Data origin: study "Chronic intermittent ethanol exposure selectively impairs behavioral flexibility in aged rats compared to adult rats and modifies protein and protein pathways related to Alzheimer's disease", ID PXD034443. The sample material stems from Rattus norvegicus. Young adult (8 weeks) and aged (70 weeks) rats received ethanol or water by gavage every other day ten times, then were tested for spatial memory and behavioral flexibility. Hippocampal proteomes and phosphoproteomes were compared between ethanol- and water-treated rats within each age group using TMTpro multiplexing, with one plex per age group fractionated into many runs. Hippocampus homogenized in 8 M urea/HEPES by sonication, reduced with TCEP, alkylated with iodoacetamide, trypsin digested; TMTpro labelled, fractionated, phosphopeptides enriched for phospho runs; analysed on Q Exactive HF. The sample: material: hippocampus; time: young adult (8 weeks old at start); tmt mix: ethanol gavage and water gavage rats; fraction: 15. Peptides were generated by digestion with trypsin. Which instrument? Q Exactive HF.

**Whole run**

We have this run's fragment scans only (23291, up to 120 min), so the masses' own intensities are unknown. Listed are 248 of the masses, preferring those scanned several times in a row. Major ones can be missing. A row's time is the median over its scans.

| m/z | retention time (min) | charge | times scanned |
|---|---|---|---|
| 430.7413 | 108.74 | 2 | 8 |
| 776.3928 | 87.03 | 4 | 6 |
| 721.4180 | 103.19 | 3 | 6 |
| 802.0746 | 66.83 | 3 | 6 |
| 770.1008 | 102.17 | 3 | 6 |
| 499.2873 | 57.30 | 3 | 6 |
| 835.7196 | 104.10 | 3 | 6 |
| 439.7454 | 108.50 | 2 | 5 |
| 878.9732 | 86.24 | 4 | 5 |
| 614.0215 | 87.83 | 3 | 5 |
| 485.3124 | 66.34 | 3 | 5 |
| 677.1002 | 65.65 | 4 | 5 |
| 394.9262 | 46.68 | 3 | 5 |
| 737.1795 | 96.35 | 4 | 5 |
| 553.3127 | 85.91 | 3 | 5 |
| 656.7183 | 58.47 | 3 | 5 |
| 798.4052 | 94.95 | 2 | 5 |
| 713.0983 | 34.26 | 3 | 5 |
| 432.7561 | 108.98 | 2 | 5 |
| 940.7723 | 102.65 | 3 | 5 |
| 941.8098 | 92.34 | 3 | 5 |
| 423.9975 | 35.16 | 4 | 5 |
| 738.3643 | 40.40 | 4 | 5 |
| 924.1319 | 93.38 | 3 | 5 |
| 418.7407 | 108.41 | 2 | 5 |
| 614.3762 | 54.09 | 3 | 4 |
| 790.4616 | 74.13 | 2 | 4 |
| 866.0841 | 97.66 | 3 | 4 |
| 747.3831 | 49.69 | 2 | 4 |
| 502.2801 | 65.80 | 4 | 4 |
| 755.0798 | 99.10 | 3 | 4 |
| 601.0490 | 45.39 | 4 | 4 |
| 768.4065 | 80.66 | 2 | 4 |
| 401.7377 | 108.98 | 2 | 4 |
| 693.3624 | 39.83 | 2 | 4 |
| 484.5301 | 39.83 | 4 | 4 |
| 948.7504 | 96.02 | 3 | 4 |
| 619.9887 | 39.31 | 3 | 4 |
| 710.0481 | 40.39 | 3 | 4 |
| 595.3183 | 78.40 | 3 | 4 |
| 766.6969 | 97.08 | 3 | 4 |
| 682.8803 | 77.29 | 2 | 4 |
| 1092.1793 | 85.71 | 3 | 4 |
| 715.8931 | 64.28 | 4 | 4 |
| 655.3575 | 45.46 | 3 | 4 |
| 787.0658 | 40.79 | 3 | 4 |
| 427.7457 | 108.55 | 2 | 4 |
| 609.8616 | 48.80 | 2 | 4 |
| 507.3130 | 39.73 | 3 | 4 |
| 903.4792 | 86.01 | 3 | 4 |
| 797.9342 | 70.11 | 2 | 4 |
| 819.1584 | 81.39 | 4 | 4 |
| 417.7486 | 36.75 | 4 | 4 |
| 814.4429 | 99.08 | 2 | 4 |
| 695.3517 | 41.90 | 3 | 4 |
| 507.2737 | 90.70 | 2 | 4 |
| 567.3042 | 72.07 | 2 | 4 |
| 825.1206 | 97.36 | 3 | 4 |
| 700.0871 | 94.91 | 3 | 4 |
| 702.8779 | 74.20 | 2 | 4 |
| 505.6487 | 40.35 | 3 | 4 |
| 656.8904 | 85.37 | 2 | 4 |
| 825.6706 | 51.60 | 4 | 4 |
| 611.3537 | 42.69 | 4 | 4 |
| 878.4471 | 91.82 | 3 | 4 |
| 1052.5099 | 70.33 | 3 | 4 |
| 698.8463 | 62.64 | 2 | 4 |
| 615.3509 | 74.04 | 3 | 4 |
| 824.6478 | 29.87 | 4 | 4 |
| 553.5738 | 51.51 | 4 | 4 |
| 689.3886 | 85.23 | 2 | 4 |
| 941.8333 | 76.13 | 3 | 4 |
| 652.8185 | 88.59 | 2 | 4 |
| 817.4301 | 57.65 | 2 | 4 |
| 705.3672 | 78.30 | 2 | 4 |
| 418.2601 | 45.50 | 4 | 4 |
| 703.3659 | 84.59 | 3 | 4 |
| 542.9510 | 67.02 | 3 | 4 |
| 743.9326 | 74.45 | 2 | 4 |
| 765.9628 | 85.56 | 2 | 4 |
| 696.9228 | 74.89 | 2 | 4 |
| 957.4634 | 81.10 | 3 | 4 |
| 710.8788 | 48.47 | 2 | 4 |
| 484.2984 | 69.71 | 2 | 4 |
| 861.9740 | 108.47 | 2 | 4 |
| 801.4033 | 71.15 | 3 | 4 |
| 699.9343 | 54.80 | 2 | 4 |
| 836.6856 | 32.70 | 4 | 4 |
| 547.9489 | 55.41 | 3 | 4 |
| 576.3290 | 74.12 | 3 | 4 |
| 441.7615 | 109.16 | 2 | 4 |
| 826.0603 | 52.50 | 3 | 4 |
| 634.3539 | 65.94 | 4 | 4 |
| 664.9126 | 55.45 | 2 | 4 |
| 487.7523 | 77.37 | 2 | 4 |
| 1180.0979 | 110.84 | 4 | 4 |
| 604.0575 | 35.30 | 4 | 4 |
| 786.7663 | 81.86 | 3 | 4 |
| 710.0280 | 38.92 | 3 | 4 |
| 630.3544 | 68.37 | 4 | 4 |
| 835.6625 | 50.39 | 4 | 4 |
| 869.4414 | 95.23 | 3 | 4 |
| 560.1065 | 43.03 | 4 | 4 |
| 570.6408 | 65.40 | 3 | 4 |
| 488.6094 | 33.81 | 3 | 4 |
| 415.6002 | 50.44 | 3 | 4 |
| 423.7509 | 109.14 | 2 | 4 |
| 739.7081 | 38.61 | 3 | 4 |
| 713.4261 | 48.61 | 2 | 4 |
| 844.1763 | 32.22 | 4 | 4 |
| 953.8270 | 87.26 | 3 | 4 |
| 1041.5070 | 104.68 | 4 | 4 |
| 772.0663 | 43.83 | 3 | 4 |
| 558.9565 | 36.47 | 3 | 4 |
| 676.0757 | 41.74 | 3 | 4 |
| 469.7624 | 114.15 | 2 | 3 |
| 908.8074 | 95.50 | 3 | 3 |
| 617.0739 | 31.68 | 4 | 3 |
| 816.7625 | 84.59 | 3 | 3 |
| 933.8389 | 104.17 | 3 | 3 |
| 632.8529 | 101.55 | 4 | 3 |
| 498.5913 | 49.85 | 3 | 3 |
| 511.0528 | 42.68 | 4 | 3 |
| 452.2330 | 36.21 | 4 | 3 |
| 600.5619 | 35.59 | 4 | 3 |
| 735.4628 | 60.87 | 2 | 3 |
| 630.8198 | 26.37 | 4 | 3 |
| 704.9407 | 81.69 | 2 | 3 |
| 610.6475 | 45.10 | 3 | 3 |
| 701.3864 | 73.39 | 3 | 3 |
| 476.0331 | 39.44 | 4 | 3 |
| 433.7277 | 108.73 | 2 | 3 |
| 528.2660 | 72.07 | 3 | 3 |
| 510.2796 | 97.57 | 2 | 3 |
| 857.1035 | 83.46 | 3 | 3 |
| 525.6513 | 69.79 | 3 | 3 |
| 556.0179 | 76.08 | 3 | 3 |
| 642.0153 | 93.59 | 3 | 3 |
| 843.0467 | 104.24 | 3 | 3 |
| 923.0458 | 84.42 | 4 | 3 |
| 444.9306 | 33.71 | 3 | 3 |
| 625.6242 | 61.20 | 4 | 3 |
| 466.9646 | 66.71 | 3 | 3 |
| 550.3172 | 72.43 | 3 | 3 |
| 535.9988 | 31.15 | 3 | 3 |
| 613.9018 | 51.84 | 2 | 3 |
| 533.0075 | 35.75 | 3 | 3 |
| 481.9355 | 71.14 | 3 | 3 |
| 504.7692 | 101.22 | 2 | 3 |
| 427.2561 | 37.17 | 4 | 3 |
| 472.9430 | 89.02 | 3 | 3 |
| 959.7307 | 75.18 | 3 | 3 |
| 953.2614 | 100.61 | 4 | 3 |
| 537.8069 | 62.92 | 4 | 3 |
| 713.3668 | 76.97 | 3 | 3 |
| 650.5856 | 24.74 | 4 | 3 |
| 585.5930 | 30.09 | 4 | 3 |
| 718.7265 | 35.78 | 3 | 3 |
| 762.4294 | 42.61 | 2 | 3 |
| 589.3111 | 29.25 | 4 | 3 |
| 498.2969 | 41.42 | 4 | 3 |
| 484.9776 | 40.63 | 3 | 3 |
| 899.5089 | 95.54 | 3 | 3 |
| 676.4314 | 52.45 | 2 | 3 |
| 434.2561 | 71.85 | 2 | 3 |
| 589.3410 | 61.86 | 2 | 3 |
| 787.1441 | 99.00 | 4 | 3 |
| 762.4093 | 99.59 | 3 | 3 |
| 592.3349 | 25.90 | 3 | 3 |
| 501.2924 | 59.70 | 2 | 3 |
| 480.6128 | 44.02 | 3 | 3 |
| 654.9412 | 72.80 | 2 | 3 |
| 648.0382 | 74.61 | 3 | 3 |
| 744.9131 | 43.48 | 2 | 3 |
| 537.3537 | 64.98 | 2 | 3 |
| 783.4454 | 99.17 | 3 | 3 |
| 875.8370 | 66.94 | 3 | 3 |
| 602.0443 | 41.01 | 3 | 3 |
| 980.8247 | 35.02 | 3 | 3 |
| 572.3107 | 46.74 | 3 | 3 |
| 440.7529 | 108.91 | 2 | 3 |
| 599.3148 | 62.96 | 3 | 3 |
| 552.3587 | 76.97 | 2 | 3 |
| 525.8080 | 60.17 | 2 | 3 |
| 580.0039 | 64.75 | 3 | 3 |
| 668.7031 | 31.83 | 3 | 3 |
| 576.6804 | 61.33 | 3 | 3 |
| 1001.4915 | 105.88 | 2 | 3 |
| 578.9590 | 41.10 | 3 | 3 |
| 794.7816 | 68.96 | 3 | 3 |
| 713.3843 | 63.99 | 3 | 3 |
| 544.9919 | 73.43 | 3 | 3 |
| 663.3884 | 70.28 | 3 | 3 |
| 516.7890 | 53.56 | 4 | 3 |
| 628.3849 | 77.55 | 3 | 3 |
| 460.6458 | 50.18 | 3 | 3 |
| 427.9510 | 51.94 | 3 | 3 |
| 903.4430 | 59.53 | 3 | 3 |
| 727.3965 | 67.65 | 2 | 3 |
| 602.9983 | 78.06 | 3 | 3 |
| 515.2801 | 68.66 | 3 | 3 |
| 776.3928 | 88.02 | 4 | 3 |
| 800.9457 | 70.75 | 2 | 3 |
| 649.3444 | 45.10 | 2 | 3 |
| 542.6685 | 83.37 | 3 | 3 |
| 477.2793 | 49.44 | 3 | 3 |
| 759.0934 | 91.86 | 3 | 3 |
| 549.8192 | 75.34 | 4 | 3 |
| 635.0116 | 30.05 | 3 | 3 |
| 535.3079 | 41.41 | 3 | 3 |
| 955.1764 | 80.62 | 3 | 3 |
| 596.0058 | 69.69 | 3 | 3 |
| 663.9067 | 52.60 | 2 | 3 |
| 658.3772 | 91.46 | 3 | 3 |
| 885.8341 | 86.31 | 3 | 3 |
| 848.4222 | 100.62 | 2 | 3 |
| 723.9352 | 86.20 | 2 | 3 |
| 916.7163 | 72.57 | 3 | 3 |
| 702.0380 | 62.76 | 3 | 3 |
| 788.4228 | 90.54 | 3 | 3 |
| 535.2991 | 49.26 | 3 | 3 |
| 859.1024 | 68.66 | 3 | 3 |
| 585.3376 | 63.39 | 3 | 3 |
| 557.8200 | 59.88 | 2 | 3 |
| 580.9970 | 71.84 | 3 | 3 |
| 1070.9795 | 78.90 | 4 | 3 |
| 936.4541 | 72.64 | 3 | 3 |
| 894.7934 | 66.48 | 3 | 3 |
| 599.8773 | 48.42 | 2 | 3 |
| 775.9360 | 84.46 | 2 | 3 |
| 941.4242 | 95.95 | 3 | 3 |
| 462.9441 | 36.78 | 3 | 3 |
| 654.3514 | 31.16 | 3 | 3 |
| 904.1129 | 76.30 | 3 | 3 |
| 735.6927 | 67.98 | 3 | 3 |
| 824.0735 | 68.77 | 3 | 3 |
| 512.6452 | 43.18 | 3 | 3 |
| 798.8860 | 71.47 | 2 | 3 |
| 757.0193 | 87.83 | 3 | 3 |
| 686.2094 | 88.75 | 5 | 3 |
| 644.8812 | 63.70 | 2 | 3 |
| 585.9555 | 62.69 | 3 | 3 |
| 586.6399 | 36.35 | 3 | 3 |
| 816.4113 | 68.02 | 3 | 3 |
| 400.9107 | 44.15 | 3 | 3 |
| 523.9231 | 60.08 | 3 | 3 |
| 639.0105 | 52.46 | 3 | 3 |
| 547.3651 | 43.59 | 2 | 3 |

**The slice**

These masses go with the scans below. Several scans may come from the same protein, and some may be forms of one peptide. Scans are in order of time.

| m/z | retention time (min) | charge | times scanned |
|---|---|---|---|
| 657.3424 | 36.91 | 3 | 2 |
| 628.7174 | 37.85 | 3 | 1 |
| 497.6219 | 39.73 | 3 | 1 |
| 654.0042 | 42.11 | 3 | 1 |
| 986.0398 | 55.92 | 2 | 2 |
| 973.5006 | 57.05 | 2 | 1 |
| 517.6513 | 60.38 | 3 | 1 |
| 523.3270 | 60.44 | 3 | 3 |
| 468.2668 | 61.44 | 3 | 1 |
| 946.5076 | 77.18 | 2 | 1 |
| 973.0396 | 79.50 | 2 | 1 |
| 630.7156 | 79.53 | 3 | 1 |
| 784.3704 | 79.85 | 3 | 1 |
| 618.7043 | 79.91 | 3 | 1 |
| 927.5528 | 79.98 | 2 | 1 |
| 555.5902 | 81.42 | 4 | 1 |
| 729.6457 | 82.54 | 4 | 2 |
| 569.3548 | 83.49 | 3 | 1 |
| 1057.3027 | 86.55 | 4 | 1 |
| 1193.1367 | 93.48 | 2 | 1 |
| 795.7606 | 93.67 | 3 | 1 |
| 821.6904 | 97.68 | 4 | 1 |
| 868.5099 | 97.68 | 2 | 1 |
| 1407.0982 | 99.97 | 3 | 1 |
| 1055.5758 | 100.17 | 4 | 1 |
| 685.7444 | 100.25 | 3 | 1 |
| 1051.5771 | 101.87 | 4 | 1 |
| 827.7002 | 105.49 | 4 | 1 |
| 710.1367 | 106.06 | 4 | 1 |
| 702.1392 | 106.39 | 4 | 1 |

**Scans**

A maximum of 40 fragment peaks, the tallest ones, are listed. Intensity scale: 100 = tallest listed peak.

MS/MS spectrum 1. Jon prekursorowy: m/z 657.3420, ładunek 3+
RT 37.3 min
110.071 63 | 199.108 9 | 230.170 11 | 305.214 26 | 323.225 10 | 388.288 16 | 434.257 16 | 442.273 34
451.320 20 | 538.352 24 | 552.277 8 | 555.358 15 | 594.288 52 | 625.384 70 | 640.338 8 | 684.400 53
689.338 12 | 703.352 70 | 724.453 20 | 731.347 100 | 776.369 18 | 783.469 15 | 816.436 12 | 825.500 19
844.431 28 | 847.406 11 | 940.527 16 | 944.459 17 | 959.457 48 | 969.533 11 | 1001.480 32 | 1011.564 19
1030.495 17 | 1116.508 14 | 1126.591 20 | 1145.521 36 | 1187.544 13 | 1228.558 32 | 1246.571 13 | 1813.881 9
ID: [+304.2071]-EC[+57.0215]HLN[+0.9840]ADTVSSK[+304.2071] 0.99
Source protein: AP-2 complex subunit beta (Ap2b1, P62944)
Fragment annotation: immonium H 110.07, intact tag 305.21, b1 434.26, y1 451.32, y2 538.35, b2 594.29, y3 625.38, a3 703.35, y4 724.45, b3 731.35, a4 816.44, y5 825.50, b4 844.43, y6 940.53, b5 959.46, y7 1011.56, b6 1030.50, y8 1126.59, b7 1145.52, b8-H2O 1228.56, b8 1246.57

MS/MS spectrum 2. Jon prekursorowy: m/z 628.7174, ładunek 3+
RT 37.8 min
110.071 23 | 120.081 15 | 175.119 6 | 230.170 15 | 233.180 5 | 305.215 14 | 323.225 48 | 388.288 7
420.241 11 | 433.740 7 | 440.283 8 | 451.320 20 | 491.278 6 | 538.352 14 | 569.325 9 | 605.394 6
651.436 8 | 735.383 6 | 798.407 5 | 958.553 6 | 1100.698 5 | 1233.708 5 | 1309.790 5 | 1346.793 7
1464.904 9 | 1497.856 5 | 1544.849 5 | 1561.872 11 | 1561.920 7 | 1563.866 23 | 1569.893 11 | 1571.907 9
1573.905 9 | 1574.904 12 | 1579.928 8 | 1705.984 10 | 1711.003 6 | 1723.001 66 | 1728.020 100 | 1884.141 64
ID: [+304.2071]-N[+0.9840]LDPLVYLLSK[+304.2071] 0.30; alternatively [+304.2071]-DALRMRVSSLK[+304.2071] 0.15
Another sequence also explains some of the peaks.
Source protein: Gamma-tubulin complex component (Tubgcp2, A6HXD6), if the peptide is right
Fragment annotation (top candidate): intact tag 305.22, b1 420.24, y1 451.32, y2 538.35, y3 651.44, b8 1233.71, b9 1346.79, y10 1464.90, precursor 1884.14

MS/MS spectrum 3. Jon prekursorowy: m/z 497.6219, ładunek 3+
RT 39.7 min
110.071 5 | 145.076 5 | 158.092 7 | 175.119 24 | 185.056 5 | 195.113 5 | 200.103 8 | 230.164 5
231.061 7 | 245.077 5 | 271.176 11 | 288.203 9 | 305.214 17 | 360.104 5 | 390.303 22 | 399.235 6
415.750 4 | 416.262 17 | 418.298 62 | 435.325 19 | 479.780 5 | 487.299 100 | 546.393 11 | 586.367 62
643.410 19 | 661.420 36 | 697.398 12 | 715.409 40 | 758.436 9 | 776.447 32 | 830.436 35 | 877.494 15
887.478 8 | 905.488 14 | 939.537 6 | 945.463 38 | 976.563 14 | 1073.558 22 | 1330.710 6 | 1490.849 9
ID: LK[+304.2071]DDEVAQLR 0.99
Source protein: L-lactate dehydrogenase B chain (Ldhb, P42123)
Fragment annotation: y1-NH3 158.09, y1 175.12, int(AQ) 200.10, int(DD) 231.06, int(DE) 245.08, y2-NH3 271.18, y2 288.20, intact tag 305.21, int(DDE) 360.10, y3-NH3 399.24, y3 416.26, y4 487.30, b2 546.39, y5 586.37, b3-H2O 643.41, b3 661.42, y6-H2O 697.40, y6 715.41, b4-H2O 758.44, b4 776.45, y7 830.44, a5 877.49, b5-H2O 887.48, b5 905.49, y8 945.46, precursor 1490.85

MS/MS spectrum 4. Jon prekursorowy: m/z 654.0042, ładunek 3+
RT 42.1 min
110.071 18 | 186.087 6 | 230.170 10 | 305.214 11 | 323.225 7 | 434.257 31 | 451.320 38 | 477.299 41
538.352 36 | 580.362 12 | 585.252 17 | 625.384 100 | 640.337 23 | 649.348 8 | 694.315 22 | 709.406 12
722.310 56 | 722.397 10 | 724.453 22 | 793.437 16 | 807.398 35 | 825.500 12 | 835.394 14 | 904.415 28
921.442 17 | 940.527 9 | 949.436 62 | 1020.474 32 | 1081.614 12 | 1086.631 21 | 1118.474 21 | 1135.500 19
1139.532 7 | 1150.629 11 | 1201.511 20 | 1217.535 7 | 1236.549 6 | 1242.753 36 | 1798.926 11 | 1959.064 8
Against scan 1, the neutral mass is about 10.01 Da lighter. The peaks in common include that scan's b1, y1, y2, y3, y4, y5 and y6. Shifted by that mass: that scan's b5 to 949.44, b6 to 1020.47, b7 to 1135.50, b8 to 1236.55.
ID: [+304.2071]-EC[+47.9847]HLNADTVSSK[+304.2071] 0.90
Source protein: AP-2 complex subunit beta (Ap2b1, P62944)
Fragment annotation: immonium H 110.07, int(NA) 186.09, intact tag 305.21, b1 434.26, y1 451.32, y2 538.35, b2 585.25, y3 625.38, a3 694.32, b3 722.31, y4 724.45, a4 807.40, y5 825.50, b4 835.39, a5 921.44, y6 940.53, b5 949.44, b6 1020.47, b7-NH3 1118.47, b7 1135.50, b8 1236.55

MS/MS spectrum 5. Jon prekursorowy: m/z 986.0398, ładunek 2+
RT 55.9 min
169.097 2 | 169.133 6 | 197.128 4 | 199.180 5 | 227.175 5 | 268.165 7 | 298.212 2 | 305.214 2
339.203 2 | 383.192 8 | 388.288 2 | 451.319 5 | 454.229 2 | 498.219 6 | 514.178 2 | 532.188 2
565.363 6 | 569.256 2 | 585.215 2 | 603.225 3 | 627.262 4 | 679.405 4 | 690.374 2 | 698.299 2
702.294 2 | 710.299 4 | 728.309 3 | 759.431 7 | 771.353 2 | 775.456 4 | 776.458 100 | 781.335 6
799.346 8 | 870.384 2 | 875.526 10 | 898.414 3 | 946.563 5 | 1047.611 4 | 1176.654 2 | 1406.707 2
ID: LIAPVADDETAVPNNK[+304.2071] 0.99
Source protein: L-lactate dehydrogenase B chain (Ldhb, P42123)
Fragment annotation: int(AP) 169.10, int(PV-CO) 169.13, int(PV) 197.13, a2 199.18, b2 227.18, int(APV) 268.17, b3 298.21, intact tag 305.21, int(APVA) 339.20, int(PVAD) 383.19, y1 451.32, int(PVADD) 498.22, int(PVADDE) 627.26, y3 679.41, y4-NH3 759.43, y4 776.46, y5 875.53, y6 946.56, y7 1047.61, y8 1176.65, b14 1406.71

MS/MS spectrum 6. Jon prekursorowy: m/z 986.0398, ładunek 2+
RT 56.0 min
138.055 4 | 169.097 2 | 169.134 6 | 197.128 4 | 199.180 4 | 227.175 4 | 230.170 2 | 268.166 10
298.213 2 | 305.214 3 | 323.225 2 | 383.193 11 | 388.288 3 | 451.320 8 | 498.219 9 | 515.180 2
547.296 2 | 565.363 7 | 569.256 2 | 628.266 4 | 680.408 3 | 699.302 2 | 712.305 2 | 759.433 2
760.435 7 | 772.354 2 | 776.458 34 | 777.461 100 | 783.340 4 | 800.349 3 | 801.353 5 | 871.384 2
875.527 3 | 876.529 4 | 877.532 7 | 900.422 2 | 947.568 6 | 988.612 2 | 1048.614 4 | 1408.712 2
The same precursor as scan 5 and at about the same time. The peaks in common include scan 5's b2, b3, y1, y4 and y5.
ID: LIAPVADDETAVPNNK[+304.2071] 0.90
Source protein: L-lactate dehydrogenase B chain (Ldhb, P42123)
Fragment annotation: a2 199.18, b2 227.18, int(APV) 268.17, b3 298.21, intact tag 305.21, int(PVAD) 383.19, y1 451.32, int(PVADD) 498.22, y4-NH3 759.43, y4 776.46, y5 875.53

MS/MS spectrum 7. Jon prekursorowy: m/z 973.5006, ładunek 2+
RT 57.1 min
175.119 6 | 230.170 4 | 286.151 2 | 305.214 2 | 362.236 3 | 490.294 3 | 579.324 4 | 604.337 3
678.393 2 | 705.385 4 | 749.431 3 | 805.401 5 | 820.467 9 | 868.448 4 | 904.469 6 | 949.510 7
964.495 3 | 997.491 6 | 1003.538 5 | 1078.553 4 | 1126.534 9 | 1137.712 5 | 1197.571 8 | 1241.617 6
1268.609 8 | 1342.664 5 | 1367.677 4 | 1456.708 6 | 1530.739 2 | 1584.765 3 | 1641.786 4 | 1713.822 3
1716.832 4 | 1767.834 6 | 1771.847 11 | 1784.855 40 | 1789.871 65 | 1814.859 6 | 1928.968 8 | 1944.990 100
ID: [+304.2071]-GQNTYEEAAVYIQR 0.99
Source protein: Guanine nucleotide-binding protein G(z) subunit alpha (Gnaz, P19627)
Fragment annotation: y1 175.12, y2-NH3 286.15, intact tag 305.21, b1 362.24, b2 490.29, y4 579.32, b3 604.34, y5 678.39, b4 705.39, y6 749.43, y7 820.47, b5 868.45, y8 949.51, precursor-H2O 2+ 964.50, b6 997.49, y9 1078.55, b7 1126.53, b8 1197.57, y10 1241.62, b9 1268.61, y11 1342.66, b10 1367.68, y12 1456.71, b11 1530.74, y13 1584.77

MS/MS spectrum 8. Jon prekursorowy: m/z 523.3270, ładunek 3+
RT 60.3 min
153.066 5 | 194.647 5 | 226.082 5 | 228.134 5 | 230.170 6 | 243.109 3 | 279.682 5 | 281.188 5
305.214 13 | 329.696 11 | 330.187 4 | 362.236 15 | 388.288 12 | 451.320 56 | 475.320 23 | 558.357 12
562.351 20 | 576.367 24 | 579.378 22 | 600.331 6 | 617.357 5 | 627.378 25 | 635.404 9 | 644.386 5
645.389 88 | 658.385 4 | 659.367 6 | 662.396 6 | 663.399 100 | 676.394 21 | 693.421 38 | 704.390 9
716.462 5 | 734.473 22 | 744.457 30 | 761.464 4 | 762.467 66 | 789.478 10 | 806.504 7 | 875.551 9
ID: [+304.2071]-GLTSVINQK[+304.2071] 0.99
Source protein: L-lactate dehydrogenase B chain (Ldhb, P42123)
Fragment annotation: int(IN) 228.13, int(NQ) 243.11, intact tag 305.21, b1 362.24, y1 451.32, b2 475.32, b3-H2O 558.36, y2-NH3 562.35, b3 576.37, y2 579.38, a4 635.40, b4-H2O 645.39, b4 663.40, y3-NH3 676.39, y3 693.42, a5 734.47, b5-H2O 744.46, b5 762.47, y4-NH3 789.48, y4 806.50, b6 875.55

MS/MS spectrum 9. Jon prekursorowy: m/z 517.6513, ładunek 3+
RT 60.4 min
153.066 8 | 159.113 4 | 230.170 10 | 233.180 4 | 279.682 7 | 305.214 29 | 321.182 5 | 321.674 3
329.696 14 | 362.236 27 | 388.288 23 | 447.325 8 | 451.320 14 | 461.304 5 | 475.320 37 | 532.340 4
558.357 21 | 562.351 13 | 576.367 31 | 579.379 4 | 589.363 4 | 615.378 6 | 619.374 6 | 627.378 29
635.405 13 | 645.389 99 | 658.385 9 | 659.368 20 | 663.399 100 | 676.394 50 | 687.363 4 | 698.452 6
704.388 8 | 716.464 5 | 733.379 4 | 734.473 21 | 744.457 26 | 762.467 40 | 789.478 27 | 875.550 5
Against scan 8, this peptide measures about 17.03 Da lighter. Recurring here: that scan's b1, b2, b3, b4, b5, b6, y1 and y2. Shifted by that mass: scan 8's y3 to 676.39, y4 to 789.48.
ID: [+304.2071]-GLTSVIN[-17.0265]QK[+304.2071] 0.70
Source protein: L-lactate dehydrogenase B chain (Ldhb, P42123), if the peptide is right
Fragment annotation: intact tag 305.21, b1 362.24, a2 447.33, y1 451.32, b2 475.32, b3-H2O 558.36, y2-NH3 562.35, b3 576.37, y2 579.38, a4 635.41, b4-H2O 645.39, y3-H2O 658.39, y3-NH3 659.37, b4 663.40, y3 676.39, a5 734.47, b5-H2O 744.46, b5 762.47, y4 789.48, b6 875.55

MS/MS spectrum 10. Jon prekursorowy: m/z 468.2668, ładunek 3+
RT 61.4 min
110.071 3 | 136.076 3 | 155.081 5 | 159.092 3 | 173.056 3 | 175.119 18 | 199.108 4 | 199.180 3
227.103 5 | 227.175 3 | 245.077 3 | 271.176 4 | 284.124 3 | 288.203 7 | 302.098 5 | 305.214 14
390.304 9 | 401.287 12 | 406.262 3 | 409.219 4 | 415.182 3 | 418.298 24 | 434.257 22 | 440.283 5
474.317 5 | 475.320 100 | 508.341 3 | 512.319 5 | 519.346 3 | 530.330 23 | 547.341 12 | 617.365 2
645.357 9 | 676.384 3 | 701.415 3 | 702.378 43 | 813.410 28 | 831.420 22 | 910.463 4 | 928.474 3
ID: [+304.2071]-LGPEGDELIR 0.99
Source protein: Amino acid transporter (Slc1a4, A6JQ21)
Fragment annotation: int(GP) 155.08, int(GD) 173.06, y1 175.12, int(PE-CO) 199.11, int(LI-CO) 199.18, int(PE) 227.10, int(LI) 227.18, int(DE) 245.08, y2-NH3 271.18, int(GPE) 284.12, y2 288.20, int(EGD) 302.10, intact tag 305.21, a1 390.30, y3 401.29, int(GDEL) 415.18, b1 418.30, b2 475.32, y4-H2O 512.32, y4 530.33, y5 645.36, b4 701.42, y6 702.38, y7-H2O 813.41, y7 831.42, y8-H2O 910.46, y8 928.47

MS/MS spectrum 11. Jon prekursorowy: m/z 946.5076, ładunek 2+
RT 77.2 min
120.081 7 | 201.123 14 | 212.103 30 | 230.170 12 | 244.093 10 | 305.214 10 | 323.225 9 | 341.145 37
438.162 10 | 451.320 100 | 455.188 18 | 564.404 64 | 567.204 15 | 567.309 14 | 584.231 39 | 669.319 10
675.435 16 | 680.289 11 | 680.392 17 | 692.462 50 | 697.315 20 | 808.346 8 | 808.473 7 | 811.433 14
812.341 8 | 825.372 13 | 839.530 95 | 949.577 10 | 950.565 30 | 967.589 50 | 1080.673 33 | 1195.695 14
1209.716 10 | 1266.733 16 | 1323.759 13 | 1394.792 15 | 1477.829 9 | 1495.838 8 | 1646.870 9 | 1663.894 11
ID: DIPNENELQFQIK[+304.2071] 0.99
Source protein: AP-2 complex subunit beta (Ap2b1, P62944)
Fragment annotation: immonium F 120.08, a2 201.12, int(PN) 212.10, int(NE) 244.09, intact tag 305.21, int(PNE) 341.15, y1 451.32, int(PNEN) 455.19, y2 564.40, int(PNENE) 584.23, y3-NH3 675.44, y3 692.46, int(PNENEL) 697.32, b7 812.34, y4 839.53, y5-NH3 950.57, y5 967.59, y6 1080.67, y7 1209.72, y8 1323.76, y11-NH3 1646.87, y11 1663.89

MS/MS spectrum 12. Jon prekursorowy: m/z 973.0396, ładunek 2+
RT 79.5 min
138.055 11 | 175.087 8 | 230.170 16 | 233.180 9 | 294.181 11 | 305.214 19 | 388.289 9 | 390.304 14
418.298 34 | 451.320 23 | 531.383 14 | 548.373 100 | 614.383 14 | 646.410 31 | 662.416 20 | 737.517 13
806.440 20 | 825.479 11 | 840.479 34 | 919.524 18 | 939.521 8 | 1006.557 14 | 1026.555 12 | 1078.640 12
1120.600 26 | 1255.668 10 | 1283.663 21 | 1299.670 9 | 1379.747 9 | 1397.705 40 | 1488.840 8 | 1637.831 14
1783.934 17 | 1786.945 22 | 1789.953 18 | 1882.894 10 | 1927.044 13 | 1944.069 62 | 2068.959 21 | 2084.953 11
ID: [+304.2071]-ILDC[+57.0215]LSNYNPK[+304.2071] 0.99
Source protein: AP-2 complex subunit beta (Ap2b1, P62944)
Fragment annotation: intact tag 305.21, a1 390.30, b1 418.30, y1 451.32, b2 531.38, y2 548.37, b3 646.41, y3 662.42, b4 806.44, y4 825.48, b5 919.52, y5 939.52, b6 1006.56, y6 1026.56, b7 1120.60, a8 1255.67, b8 1283.66, y8 1299.67, b9 1397.71

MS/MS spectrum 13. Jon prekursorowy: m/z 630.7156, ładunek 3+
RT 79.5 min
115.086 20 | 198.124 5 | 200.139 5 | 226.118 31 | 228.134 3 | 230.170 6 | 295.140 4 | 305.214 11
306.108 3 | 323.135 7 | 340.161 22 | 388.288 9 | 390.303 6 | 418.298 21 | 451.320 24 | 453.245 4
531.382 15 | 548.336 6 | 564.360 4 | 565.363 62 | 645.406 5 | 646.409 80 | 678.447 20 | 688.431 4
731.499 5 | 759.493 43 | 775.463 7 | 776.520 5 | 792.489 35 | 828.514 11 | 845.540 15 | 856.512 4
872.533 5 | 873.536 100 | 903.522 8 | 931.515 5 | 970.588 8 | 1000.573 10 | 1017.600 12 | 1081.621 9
ID: [+304.2071]-LLDLNPQNINK[+304.2071] 0.99
Source protein: AP-2 complex subunit beta (Ap2b1, P62944)
Fragment annotation: int(PQ-CO) 198.12, int(LN-CO) 200.14, int(PQ) 226.12, int(LN) 228.13, intact tag 305.21, int(NPQ) 340.16, a1 390.30, b1 418.30, y1 451.32, int(LNPQ) 453.25, b2 531.38, y2-NH3 548.34, y2 565.36, b3 646.41, y3 678.45, a4 731.50, b4 759.49, y4-NH3 775.46, y4 792.49, a5 845.54, b5-NH3 856.51, b5 873.54, y5-NH3 903.52, b6 970.59, y6-NH3 1000.57, y6 1017.60, b7-NH3 1081.62

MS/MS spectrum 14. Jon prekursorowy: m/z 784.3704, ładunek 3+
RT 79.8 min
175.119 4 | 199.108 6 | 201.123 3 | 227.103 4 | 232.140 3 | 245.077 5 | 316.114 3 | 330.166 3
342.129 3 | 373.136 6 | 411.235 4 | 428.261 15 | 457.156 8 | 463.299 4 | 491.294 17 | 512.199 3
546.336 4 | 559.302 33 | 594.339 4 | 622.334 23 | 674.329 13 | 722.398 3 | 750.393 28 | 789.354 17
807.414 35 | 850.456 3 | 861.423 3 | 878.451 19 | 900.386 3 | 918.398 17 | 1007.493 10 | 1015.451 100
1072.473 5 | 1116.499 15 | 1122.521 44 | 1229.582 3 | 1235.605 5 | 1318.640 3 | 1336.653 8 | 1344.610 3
ID: [+304.2071]-WMQGAEDLTPEDDMPVGR 0.99
Source protein: Receptor-type tyrosine-protein phosphatase S (Ptprs, Q64605)
Fragment annotation: y1 175.12, int(TP) 199.11, int(PE) 227.10, y2 232.14, int(ED) 245.08, int(AED) 316.11, int(DLT) 330.17, int(PED) 342.13, int(GAED) 373.14, y4-NH3 411.24, y4 428.26, int(PEDD) 457.16, a1 463.30, b1 491.29, y5 559.30, a2 594.34, b2 622.33, y6 674.33, a3 722.40, b3 750.39, y7 789.35, b4 807.41, a5 850.46, b5-NH3 861.42, b5 878.45, y8-H2O 900.39, y8 918.40, b6 1007.49, y9 1015.45, y10 1116.50, b7 1122.52, y11 1229.58, b8 1235.61, b9-H2O 1318.64, b9 1336.65, y12 1344.61

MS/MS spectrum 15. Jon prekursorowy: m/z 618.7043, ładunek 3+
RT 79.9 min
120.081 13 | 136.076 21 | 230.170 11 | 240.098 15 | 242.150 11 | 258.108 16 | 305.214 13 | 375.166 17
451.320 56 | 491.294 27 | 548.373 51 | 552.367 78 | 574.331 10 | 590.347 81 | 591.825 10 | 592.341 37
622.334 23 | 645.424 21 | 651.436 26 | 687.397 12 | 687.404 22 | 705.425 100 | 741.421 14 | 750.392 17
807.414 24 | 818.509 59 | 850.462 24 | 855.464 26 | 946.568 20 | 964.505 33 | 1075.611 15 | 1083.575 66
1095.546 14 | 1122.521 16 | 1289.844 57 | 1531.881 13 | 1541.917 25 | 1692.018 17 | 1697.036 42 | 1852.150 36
ID: [+304.2071]-WTLLQEQVTK[+304.2071] 0.99
Source protein: Sortilin-related VPS10 domain containing receptor 2 (Sorcs2, D3ZW09)
Fragment annotation: intact tag 305.21, y1 451.32, b1 491.29, y2 552.37, b2-H2O 574.33, b2 592.34, y3 651.44, b3 705.43, b4 818.51, b5 946.57, b6 1075.61

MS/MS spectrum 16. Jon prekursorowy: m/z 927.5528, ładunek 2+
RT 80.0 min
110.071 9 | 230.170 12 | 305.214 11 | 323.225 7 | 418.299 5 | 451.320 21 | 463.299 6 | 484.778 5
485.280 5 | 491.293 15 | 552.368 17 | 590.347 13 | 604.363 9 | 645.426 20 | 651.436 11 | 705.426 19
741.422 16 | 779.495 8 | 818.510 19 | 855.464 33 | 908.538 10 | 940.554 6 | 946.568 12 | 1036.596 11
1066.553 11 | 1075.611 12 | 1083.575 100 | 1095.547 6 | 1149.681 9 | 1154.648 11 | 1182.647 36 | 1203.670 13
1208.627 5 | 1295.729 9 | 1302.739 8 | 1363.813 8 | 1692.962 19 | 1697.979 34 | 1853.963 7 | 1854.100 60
Same neutral mass as scan 15, in a different charge state and at about the same time. Shared peaks include that scan's b1, b3, b4, b5, b6, y1, y2 and y3.
ID: [+304.2071]-WTLLQEQVTK[+304.2071] 0.99
Source protein: Sortilin-related VPS10 domain containing receptor 2 (Sorcs2, D3ZW09)
Fragment annotation: intact tag 305.21, y1 451.32, a1 463.30, b1 491.29, y2 552.37, y3 651.44, b3 705.43, y4 779.50, b4 818.51, y5 908.54, b5 946.57, y6 1036.60, b6 1075.61, y7 1149.68, b7 1203.67, b8 1302.74, y9 1363.81, precursor 1854.10

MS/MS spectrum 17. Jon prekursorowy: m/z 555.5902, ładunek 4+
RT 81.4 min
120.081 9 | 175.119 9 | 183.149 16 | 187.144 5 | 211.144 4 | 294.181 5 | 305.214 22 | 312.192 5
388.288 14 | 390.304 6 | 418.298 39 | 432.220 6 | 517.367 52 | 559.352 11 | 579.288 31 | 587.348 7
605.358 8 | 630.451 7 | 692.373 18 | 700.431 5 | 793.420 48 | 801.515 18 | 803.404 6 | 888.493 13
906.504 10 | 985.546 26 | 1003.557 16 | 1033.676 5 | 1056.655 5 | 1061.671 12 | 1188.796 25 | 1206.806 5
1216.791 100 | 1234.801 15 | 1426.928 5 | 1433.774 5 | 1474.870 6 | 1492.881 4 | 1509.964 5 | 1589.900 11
ID: [+304.2071]-LVIN[-17.0265]GK[+304.2071]PITIFQER 0.90
Source protein: Glyceraldehyde-3-phosphate dehydrogenase (Gapdh, P04797)
Fragment annotation: immonium F 120.08, y1 175.12, int(PI-CO) 183.15, int(PI) 211.14, int(PIT-H2O) 294.18, intact tag 305.21, int(PIT) 312.19, a1 390.30, b1 418.30, y3 432.22, b2 517.37, y4 579.29, int(N[-17.0265]GK[+304.2071]) 587.35, b3 630.45, y5 692.37, int(IN[-17.0265]GK[+304.2071]) 700.43, y6 793.42, y7-H2O 888.49, y7 906.50, y8-H2O 985.55, y8 1003.56, a6 1188.80, b6 1216.79, b8 1426.93, y10-H2O 1474.87, y10 1492.88, b9-H2O 1509.96, y11 1589.90

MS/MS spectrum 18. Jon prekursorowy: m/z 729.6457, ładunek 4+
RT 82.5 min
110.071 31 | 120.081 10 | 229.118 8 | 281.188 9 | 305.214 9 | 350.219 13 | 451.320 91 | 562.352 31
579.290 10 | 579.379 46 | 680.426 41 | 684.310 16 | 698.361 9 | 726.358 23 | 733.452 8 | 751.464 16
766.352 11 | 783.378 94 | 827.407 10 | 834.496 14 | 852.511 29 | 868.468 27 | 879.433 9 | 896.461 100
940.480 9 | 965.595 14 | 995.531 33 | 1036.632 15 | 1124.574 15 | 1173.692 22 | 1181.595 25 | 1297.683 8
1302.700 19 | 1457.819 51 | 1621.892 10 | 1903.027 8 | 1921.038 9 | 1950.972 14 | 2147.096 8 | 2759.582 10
ID: VIHDNFGIVEGLM[+15.9949]TTVHAITATQK[+304.2071] 0.99
Source protein: Glyceraldehyde-3-phosphate dehydrogenase (Gapdh, P04797)
Fragment annotation: immonium H 110.07, immonium F 120.08, int(VE) 229.12, intact tag 305.21, b3 350.22, y1 451.32, y2-NH3 562.35, b5 579.29, y2 579.38, y3 680.43, a6 698.36, b6 726.36, y4-H2O 733.45, y4 751.46, b7-NH3 766.35, b7 783.38, y5-H2O 834.50, y5 852.51, a8 868.47, b8-NH3 879.43, b8 896.46, b17 2+ 940.48, y6 965.60, b9 995.53, y7 1036.63, b10 1124.57, y8 1173.69, b11 1181.60, y11-NH3 1457.82, y12 1621.89, y15-H2O 1903.03, y15 1921.04, b18 1950.97, b20-H2O 2147.10

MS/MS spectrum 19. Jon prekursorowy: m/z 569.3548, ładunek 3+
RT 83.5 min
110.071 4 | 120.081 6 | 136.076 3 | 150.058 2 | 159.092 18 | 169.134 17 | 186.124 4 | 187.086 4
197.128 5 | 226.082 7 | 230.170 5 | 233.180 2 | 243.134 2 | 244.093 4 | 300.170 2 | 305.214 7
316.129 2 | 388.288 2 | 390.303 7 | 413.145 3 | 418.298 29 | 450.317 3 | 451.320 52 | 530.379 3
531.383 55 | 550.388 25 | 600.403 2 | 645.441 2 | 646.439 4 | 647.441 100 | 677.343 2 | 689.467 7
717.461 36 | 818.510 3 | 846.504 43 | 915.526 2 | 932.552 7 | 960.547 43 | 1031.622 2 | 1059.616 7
ID: [+304.2071]-ILWENVPVK[+304.2071] 0.99
Source protein: Galactocerebrosidase (Galc, G3V6H1)
Fragment annotation: immonium W 159.09, int(VP-CO) 169.13, int(VP) 197.13, int(EN-H2O) 226.08, int(EN) 244.09, int(LW) 300.17, intact tag 305.21, int(WE) 316.13, a1 390.30, b1 418.30, y1 451.32, b2 531.38, y2 550.39, y3 647.44, a3 689.47, b3 717.46, a4 818.51, b4 846.50, a5 932.55, b5 960.55, a6 1031.62, b6 1059.62

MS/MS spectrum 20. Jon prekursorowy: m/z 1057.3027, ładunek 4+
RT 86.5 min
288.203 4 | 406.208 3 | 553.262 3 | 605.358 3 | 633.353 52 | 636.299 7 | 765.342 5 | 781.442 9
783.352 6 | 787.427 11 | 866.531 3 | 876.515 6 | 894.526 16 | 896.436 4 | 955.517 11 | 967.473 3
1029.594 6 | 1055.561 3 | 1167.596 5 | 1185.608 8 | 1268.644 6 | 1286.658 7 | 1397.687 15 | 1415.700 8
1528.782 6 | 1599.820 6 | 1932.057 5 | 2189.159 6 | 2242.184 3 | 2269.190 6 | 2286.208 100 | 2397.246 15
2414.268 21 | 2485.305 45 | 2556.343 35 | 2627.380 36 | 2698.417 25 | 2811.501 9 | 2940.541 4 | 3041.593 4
ID: [+304.2071]-EAGAPGPATETELAAAAQPGAETALTLQGLRPETAYELR 0.90
Source protein: Receptor-type tyrosine-protein phosphatase S (Ptprs, Q64605)
Fragment annotation: y2 288.20, int(PGPATE) 553.26, a4 605.36, b4 633.35, b6 787.43, b8 955.52, b10-H2O 1167.60, b10 1185.61, b11-H2O 1268.64, b11 1286.66, b12-H2O 1397.69, b12 1415.70, b13 1528.78, b14 1599.82, y17 1932.06, y20 2189.16, y21-NH3 2269.19, y21 2286.21, y22-NH3 2397.25, y22 2414.27, y23 2485.31, y24 2556.34, y25 2627.38, y26 2698.42, y27 2811.50, y28 2940.54, y29 3041.59

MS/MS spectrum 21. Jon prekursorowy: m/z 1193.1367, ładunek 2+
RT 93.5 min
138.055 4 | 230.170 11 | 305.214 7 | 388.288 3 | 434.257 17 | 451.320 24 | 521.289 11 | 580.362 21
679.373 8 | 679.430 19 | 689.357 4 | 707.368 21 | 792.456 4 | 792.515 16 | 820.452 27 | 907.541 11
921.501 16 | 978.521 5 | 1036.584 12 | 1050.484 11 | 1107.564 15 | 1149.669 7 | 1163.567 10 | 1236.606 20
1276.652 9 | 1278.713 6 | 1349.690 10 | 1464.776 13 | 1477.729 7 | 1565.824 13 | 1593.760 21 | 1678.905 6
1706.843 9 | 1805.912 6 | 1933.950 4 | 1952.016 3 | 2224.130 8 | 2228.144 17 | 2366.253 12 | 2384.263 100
ID: [+304.2071]-ESWLTGEEIEDIVEK[+304.2071] 0.99
Source protein: IQ motif containing GTPase activating protein 2 (Iqgap2, A0A8I6AM38)
Fragment annotation: intact tag 305.21, b1 434.26, y1 451.32, b2 521.29, y2 580.36, a3 679.37, y3 679.43, b3-H2O 689.36, b3 707.37, a4 792.46, y4 792.52, b4 820.45, y5 907.54, b5 921.50, b6 978.52, y6 1036.58, b7 1107.56, y7 1149.67, b8 1236.61, y8 1278.71, b9 1349.69, y10 1464.78, y11 1565.82, b11 1593.76, y12 1678.91, b12 1706.84, b13 1805.91, y14 1952.02

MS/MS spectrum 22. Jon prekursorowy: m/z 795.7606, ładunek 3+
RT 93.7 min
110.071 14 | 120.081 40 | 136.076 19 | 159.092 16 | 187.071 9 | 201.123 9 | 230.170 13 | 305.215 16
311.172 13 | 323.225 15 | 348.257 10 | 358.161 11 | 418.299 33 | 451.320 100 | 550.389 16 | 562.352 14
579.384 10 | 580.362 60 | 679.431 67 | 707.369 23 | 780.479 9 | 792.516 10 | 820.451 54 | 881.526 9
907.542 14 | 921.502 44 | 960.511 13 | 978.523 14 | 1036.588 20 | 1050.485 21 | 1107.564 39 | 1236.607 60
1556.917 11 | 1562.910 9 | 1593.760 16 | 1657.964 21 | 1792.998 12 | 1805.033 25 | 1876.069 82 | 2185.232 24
The same neutral mass as scan 21, at another charge and at about the same time. The peaks in common include scan 21's b8, b11, y1, y2, y3, y4, y5 and y6.
ID: [+304.2071]-ESWLTGEEIEDIVEK[+304.2071] 0.99
Source protein: IQ motif containing GTPase activating protein 2 (Iqgap2, A0A8I6AM38)
Fragment annotation: immonium W 159.09, int(GE) 187.07, intact tag 305.22, int(IED) 358.16, y1 451.32, y2-H2O 562.35, y2 580.36, y3 679.43, b3 707.37, y4 792.52, b4 820.45, y5 907.54, b5 921.50, b6-H2O 960.51, b6 978.52, y6 1036.59, b7 1107.56, b8 1236.61, b11 1593.76

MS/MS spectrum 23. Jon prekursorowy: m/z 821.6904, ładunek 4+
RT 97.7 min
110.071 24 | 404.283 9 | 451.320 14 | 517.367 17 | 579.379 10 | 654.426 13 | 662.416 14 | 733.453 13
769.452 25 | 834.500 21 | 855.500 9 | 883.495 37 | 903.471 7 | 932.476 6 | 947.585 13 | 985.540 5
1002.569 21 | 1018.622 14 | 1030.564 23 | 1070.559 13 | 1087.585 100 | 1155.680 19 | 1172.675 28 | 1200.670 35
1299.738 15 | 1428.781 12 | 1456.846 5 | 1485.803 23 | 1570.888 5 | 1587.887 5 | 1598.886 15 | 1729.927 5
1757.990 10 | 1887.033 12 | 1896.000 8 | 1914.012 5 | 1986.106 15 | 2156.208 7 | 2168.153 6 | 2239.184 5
ID: [+304.2071]-VIHDNFGIVEGLMTTVHAITAT[+79.9663]QK[+304.2071] 0.98
Source protein: Glyceraldehyde-3-phosphate dehydrogenase (Gapdh, P04797)
Fragment annotation: immonium H 110.07, b1 404.28, y1 451.32, b2 517.37, y2 579.38, b3 654.43, y3-H3PO4 662.42, y4-H3PO4 733.45, b4 769.45, y5-H3PO4 834.50, a5 855.50, b5 883.50, y5 932.48, y6-H3PO4 947.59, a6 1002.57, y7-H3PO4 1018.62, b6 1030.56, b7-NH3 1070.56, b7 1087.59, y8-H3PO4 1155.68, a8 1172.68, b8 1200.67, b9 1299.74, b10 1428.78, y11-H3PO4 1456.85, b11 1485.80, a12 1570.89, y12-H3PO4 1587.89, b12 1598.89, b13 1729.93, y14-H3PO4 1757.99, y15-H3PO4 1887.03, b15-H2O 1914.01, y16-H3PO4 1986.11, y18-H3PO4 2156.21, b17 2168.15, b18 2239.18

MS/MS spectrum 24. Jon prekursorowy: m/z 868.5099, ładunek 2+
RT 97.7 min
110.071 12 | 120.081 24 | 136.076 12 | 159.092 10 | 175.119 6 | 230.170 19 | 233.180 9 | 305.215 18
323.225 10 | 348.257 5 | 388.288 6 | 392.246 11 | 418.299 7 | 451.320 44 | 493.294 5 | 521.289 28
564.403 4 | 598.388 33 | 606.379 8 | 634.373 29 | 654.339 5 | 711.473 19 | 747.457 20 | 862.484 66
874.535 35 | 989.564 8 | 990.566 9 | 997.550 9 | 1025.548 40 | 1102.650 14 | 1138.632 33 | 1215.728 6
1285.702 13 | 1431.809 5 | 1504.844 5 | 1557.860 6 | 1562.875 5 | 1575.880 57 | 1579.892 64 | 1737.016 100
ID: [+304.2071]-SEILDYLFK[+304.2071] 0.99
Source protein: Galactocerebrosidase (Galc, G3V6H1)
Fragment annotation: immonium F 120.08, immonium Y 136.08, intact tag 305.22, b1 392.25, y1 451.32, a2 493.29, b2 521.29, y2 598.39, a3 606.38, b3 634.37, y3 711.47, b4 747.46, b5 862.48, y4 874.54, y5 989.56, y5 13C 990.57, a6 997.55, b6 1025.55, y6 1102.65, b7 1138.63, y7 1215.73, b8 1285.70

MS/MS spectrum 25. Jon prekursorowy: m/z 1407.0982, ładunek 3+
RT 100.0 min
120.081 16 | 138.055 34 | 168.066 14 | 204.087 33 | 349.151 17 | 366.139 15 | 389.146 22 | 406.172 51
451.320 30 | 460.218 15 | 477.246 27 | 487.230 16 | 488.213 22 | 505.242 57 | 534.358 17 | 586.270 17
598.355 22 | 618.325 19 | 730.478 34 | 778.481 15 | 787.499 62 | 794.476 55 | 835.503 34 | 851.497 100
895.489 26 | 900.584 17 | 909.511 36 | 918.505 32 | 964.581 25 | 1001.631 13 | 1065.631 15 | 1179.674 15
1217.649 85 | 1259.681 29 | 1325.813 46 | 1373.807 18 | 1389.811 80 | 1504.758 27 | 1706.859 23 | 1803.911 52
ID: NSFGVIPSTPLAIHTPLMPNQSIDVSLPLNTLGPVM[+15.9949]K[+304.2071] 0.90
Source protein: AP-2 complex subunit beta (Ap2b1, P62944)
Fragment annotation: immonium F 120.08, b3 349.15, b4-NH3 389.15, b4 406.17, y1 451.32, a5 477.25, b5-H2O 487.23, b5-NH3 488.21, b5 505.24, y2-CH4SO 534.36, y2 598.36, b6 618.33, y4-CH4SO 730.48, y5-CH4SO 787.50, y4 794.48, y5 851.50, y6-CH4SO 900.58, y6 964.58, y7-CH4SO 1001.63, y7 1065.63, y8 1179.67, y10-CH4SO 1325.81, y10 1389.81

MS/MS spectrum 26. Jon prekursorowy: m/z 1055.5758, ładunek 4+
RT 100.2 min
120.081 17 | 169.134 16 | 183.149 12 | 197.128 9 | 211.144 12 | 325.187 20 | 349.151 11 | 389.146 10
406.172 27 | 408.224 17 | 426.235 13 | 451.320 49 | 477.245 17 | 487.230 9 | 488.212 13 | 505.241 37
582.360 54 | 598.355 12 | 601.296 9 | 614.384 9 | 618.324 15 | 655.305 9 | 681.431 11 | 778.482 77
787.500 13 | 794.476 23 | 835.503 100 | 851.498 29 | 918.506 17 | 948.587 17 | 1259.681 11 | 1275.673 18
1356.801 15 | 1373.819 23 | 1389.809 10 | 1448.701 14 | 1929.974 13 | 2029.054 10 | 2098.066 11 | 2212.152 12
The same neutral mass as scan 25, at another charge and at about the same time. A modification may sit on another residue here, which would move the fragments between the two sites. Shared peaks include scan 25's b3, b4, b5, b6 and y1.
ID: NSFGVIPSTPLAIHTPLM[+15.9949]PNQSIDVSLPLNTLGPVMK[+304.2071] 0.60; alternatively NSFGVIPSTPLAIHTP[+15.9949]LMPNQSIDVSLPLNTLGPVMK[+304.2071] 0.05; alternatively NSFGVIPSTPLAIHTPLMP[+15.9949]NQSIDVSLPLNTLGPVMK[+304.2071] 0.05; alternatively NSFGVIP[+15.9949]STPLAIHTPLMPNQSIDVSLPLNTLGPVMK[+304.2071] 0.05
Positional isomers that this scan does not fully resolve.
Source protein: AP-2 complex subunit beta (Ap2b1, P62944), if the peptide is right
Fragment annotation (top candidate): immonium F 120.08, int(PV-CO) 169.13, int(IP-CO) 183.15, int(PV) 197.13, int(IP) 211.14, int(PLN) 325.19, b3 349.15, b4-NH3 389.15, b4 406.17, int(PLNT) 426.24, y1 451.32, a5 477.25, b5-H2O 487.23, b5-NH3 488.21, b5 505.24, y2 582.36, b6-NH3 601.30, b6 618.32, int(PNQSID) 655.31, y3 681.43, y4 778.48, y5 835.50, y6 948.59, y10-NH3 1356.80, y10 1373.82

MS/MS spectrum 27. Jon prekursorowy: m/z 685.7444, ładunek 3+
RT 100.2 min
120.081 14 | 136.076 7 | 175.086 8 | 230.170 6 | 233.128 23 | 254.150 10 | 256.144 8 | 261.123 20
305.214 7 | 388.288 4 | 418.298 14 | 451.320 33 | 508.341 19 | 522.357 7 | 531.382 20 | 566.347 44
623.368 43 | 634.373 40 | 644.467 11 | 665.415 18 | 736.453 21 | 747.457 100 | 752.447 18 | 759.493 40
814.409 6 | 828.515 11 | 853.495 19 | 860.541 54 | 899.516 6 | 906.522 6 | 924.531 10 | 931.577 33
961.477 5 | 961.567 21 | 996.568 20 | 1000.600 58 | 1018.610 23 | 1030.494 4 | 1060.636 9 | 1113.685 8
ID: [+304.2071]-TIDILASLATSVDK[+304.2071] 0.98
Source protein: Gamma-tubulin complex component (Tubgcp2, A6HXD6)
Fragment annotation: intact tag 305.21, y1 451.32, y2 566.35, b3 634.37, y3 665.42, b4 747.46, y4 752.45, y5 853.50, b5 860.54, y6-H2O 906.52, y6 924.53, b6 931.58, b7-H2O 1000.60, b7 1018.61, b8-H2O 1113.69

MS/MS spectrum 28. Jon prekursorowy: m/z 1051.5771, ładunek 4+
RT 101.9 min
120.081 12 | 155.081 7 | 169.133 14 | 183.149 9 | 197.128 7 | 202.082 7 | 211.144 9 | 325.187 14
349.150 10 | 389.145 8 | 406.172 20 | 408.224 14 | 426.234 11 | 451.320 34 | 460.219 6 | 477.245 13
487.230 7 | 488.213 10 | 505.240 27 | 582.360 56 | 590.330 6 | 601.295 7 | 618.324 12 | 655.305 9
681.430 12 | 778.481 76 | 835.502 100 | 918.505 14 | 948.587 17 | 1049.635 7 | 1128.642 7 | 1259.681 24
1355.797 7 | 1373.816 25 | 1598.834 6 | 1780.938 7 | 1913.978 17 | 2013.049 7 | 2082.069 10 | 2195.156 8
Against scan 25, the neutral mass is about 15.99 Da lighter. Recurring here: that scan's b3, b4, b5, b6 and y1. Shifted by that mass: that scan's y2 to 582.36, y4 to 778.48, y5 to 835.50, y6 to 948.59, y7 to 1049.64.
ID: NSFGVIPSTPLAIHTPLMPNQSIDVSLPLNTLGPVMK[+304.2071] 0.90
Source protein: AP-2 complex subunit beta (Ap2b1, P62944)
Fragment annotation: immonium F 120.08, int(GP) 155.08, int(PV-CO) 169.13, int(IP-CO) 183.15, int(PV) 197.13, b2 202.08, int(IP) 211.14, int(PLN) 325.19, b3 349.15, b4-NH3 389.15, b4 406.17, int(PLNT) 426.23, y1 451.32, a5 477.25, b5-H2O 487.23, b5-NH3 488.21, b5 505.24, y2 582.36, a6 590.33, b6-NH3 601.30, b6 618.32, int(PNQSID) 655.31, y3 681.43, y4 778.48, y5 835.50, y6 948.59, y7 1049.64, y10-H2O 1355.80, y10 1373.82

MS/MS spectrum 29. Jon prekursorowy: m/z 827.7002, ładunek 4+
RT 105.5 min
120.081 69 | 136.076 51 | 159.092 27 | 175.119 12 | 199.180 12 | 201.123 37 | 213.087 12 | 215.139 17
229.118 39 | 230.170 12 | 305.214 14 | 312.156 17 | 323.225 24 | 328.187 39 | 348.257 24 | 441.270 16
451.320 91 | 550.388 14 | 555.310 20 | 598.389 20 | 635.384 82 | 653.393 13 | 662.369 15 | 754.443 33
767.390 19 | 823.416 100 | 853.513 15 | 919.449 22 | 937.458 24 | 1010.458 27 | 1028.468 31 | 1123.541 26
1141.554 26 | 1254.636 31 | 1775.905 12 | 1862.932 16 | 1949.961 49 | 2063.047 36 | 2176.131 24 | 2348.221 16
ID: [+304.2071]-YSPDC[+57.0215]TIIVVSNPVDILTYVTW[+15.9949]K[+304.2071] 0.40
Source protein: L-lactate dehydrogenase B chain (Ldhb, P42123), if the peptide is right
Fragment annotation: immonium Y 136.08, immonium W 159.09, intact tag 305.21, int(PVD) 312.16, int(VDI) 328.19, int(VDIL) 441.27, y1 451.32, b2 555.31, y2-H2O 635.38, y2 653.39, y3 754.44, b4 767.39, y4 853.51, b6-H2O 1010.46, b6 1028.47, b7-H2O 1123.54, b7 1141.55, b8 1254.64

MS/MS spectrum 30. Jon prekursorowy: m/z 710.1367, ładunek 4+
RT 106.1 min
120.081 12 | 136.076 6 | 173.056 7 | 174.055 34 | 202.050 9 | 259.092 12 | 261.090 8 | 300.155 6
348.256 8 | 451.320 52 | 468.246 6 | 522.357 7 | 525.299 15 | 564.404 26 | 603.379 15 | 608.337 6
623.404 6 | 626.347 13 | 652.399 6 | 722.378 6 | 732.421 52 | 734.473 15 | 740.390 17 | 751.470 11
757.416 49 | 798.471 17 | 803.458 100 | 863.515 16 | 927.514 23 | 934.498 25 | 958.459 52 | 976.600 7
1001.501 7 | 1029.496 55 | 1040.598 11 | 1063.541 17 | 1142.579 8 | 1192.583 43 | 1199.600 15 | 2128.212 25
ID: [+304.2071]-GYTNW[+31.9898]AIGLSVADLIESM[+15.9949]LK[+304.2071] 0.90
Source protein: L-lactate dehydrogenase B chain (Ldhb, P42123)
Fragment annotation: immonium Y 136.08, int(ADL) 300.16, y1 451.32, b2 525.30, y2 564.40, b3-H2O 608.34, b3 626.35, b4-H2O 722.38, y4-CH4SO 734.47, b4 740.39, y4 798.47, y5-CH4SO 863.52, y5 927.51, b5 958.46, y6-CH4SO 976.60, a6 1001.50, b6 1029.50, y6 1040.60, b7 1142.58, b8 1199.60

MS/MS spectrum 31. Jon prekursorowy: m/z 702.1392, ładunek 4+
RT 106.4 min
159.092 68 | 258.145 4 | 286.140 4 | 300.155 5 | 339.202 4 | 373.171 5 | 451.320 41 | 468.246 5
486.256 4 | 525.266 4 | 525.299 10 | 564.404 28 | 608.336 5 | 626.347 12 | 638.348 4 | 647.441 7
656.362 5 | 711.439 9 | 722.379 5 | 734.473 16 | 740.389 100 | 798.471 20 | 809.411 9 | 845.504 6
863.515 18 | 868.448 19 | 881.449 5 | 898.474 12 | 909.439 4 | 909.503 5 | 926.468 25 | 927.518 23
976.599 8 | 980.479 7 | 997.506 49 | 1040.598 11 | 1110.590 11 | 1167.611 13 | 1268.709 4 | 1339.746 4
Relative to scan 30, this peptide measures about 31.99 Da lighter. Recurring here: that scan's b2, b3, b4, y1, y2, y4, y5 and y6. Shifted by that mass: that scan's b5 to 926.47, b6 to 997.51, b7 to 1110.59, b8 to 1167.61.
ID: [+304.2071]-GYTNWAIGLSVADLIESM[+15.9949]LK[+304.2071] 0.99
Source protein: L-lactate dehydrogenase B chain (Ldhb, P42123)
Fragment annotation: immonium W 159.09, int(GLS) 258.15, int(VAD) 286.14, int(ADL) 300.16, int(SVAD) 373.17, y1 451.32, b2 525.30, y2 564.40, b3-H2O 608.34, b3 626.35, y3-CH4SO 647.44, y3 711.44, b4-H2O 722.38, y4-CH4SO 734.47, b4 740.39, y4 798.47, y5-CH4SO 863.52, a5 898.47, b5-NH3 909.44, y5-H2O 909.50, b5 926.47, y5 927.52, y6-CH4SO 976.60, b6-NH3 980.48, b6 997.51, y6 1040.60, b7 1110.59, b8 1167.61, y8 1268.71, y9 1339.75

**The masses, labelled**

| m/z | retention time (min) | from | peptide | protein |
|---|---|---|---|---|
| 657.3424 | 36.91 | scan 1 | [+304.2071]-EC[+57.0215]HLN[+0.9840]ADTVSSK[+304.2071] | Ap2b1 |
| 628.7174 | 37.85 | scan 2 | [+304.2071]-N[+0.9840]LDPLVYLLSK[+304.2071] (only a guess) | Tubgcp2, if the peptide is right |
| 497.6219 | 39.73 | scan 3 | LK[+304.2071]DDEVAQLR | Ldhb |
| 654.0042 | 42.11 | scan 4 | [+304.2071]-EC[+47.9847]HLNADTVSSK[+304.2071] | Ap2b1 |
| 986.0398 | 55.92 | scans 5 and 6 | LIAPVADDETAVPNNK[+304.2071] | Ldhb |
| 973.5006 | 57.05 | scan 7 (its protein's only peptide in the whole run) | [+304.2071]-GQNTYEEAAVYIQR | Gnaz (rests on one peptide) |
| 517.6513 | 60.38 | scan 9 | [+304.2071]-GLTSVIN[-17.0265]QK[+304.2071] (uncertain) | Ldhb, if the peptide is right |
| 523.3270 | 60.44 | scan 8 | [+304.2071]-GLTSVINQK[+304.2071] | Ldhb |
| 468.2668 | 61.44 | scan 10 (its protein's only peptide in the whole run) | [+304.2071]-LGPEGDELIR | Slc1a4 (rests on one peptide) |
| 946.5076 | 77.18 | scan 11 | DIPNENELQFQIK[+304.2071] | Ap2b1 |
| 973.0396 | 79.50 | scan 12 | [+304.2071]-ILDC[+57.0215]LSNYNPK[+304.2071] | Ap2b1 |
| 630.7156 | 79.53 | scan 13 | [+304.2071]-LLDLNPQNINK[+304.2071] | Ap2b1 |
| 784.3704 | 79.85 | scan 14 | [+304.2071]-WMQGAEDLTPEDDMPVGR | Ptprs |
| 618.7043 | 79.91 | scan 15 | [+304.2071]-WTLLQEQVTK[+304.2071] | Sorcs2 |
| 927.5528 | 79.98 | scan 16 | [+304.2071]-WTLLQEQVTK[+304.2071] | Sorcs2 |
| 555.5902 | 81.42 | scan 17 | [+304.2071]-LVIN[-17.0265]GK[+304.2071]PITIFQER | Gapdh |
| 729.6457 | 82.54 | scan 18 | VIHDNFGIVEGLM[+15.9949]TTVHAITATQK[+304.2071] | Gapdh |
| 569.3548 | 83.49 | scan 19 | [+304.2071]-ILWENVPVK[+304.2071] | Galc |
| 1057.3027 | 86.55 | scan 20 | [+304.2071]-EAGAPGPATETELAAAAQPGAETALTLQGLRPETAYELR | Ptprs |
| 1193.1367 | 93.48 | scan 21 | [+304.2071]-ESWLTGEEIEDIVEK[+304.2071] | Iqgap2 |
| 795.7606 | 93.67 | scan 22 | [+304.2071]-ESWLTGEEIEDIVEK[+304.2071] | Iqgap2 |
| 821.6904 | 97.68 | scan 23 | [+304.2071]-VIHDNFGIVEGLMTTVHAITAT[+79.9663]QK[+304.2071] | Gapdh |
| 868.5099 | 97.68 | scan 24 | [+304.2071]-SEILDYLFK[+304.2071] | Galc |
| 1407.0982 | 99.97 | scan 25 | NSFGVIPSTPLAIHTPLMPNQSIDVSLPLNTLGPVM[+15.9949]K[+304.2071] | Ap2b1 |
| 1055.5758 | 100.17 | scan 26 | NSFGVIPSTPLAIHTPLM[+15.9949]PNQSIDVSLPLNTLGPVMK[+304.2071] (uncertain) | Ap2b1, if the peptide is right |
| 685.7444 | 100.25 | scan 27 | [+304.2071]-TIDILASLATSVDK[+304.2071] | Tubgcp2 |
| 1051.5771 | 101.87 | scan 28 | NSFGVIPSTPLAIHTPLMPNQSIDVSLPLNTLGPVMK[+304.2071] | Ap2b1 |
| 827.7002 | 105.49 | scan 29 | [+304.2071]-YSPDC[+57.0215]TIIVVSNPVDILTYVTW[+15.9949]K[+304.2071] (only a guess) | Ldhb, if the peptide is right |
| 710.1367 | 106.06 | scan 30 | [+304.2071]-GYTNW[+31.9898]AIGLSVADLIESM[+15.9949]LK[+304.2071] | Ldhb |
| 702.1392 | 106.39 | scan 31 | [+304.2071]-GYTNWAIGLSVADLIESM[+15.9949]LK[+304.2071] | Ldhb |

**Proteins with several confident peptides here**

- Scans 1, 4, 11, 12, 13, 25 and 28: 5 peptides of AP-2 complex subunit beta (Ap2b1, P62944). These scans cover residues 196-206, 222-232, 760-796 and 843-867 of its 937 residues. Scan 26 may belong here too.
- Scans 3, 5, 6, 8, 30 and 31: 4 peptides of L-lactate dehydrogenase B chain (Ldhb, P42123). These scans cover residues 8-23, 247-266 and 300-318 of its 334 residues. Scans 9 and 29 may belong here too.
- Scans 14 and 20: 2 peptides of Receptor-type tyrosine-protein phosphatase S (Ptprs, Q64605). These scans cover residues 265-282 and 947-985 of its 1907 residues.
- Scans 17, 18 and 23: 2 peptides of Glyceraldehyde-3-phosphate dehydrogenase (Gapdh, P04797). These scans cover residues 65-78 and 161-184 of its 333 residues.
- Scans 19 and 24: 2 peptides of Galactocerebrosidase (Galc, G3V6H1). These scans cover residues 80-88 and 658-666 of its 694 residues.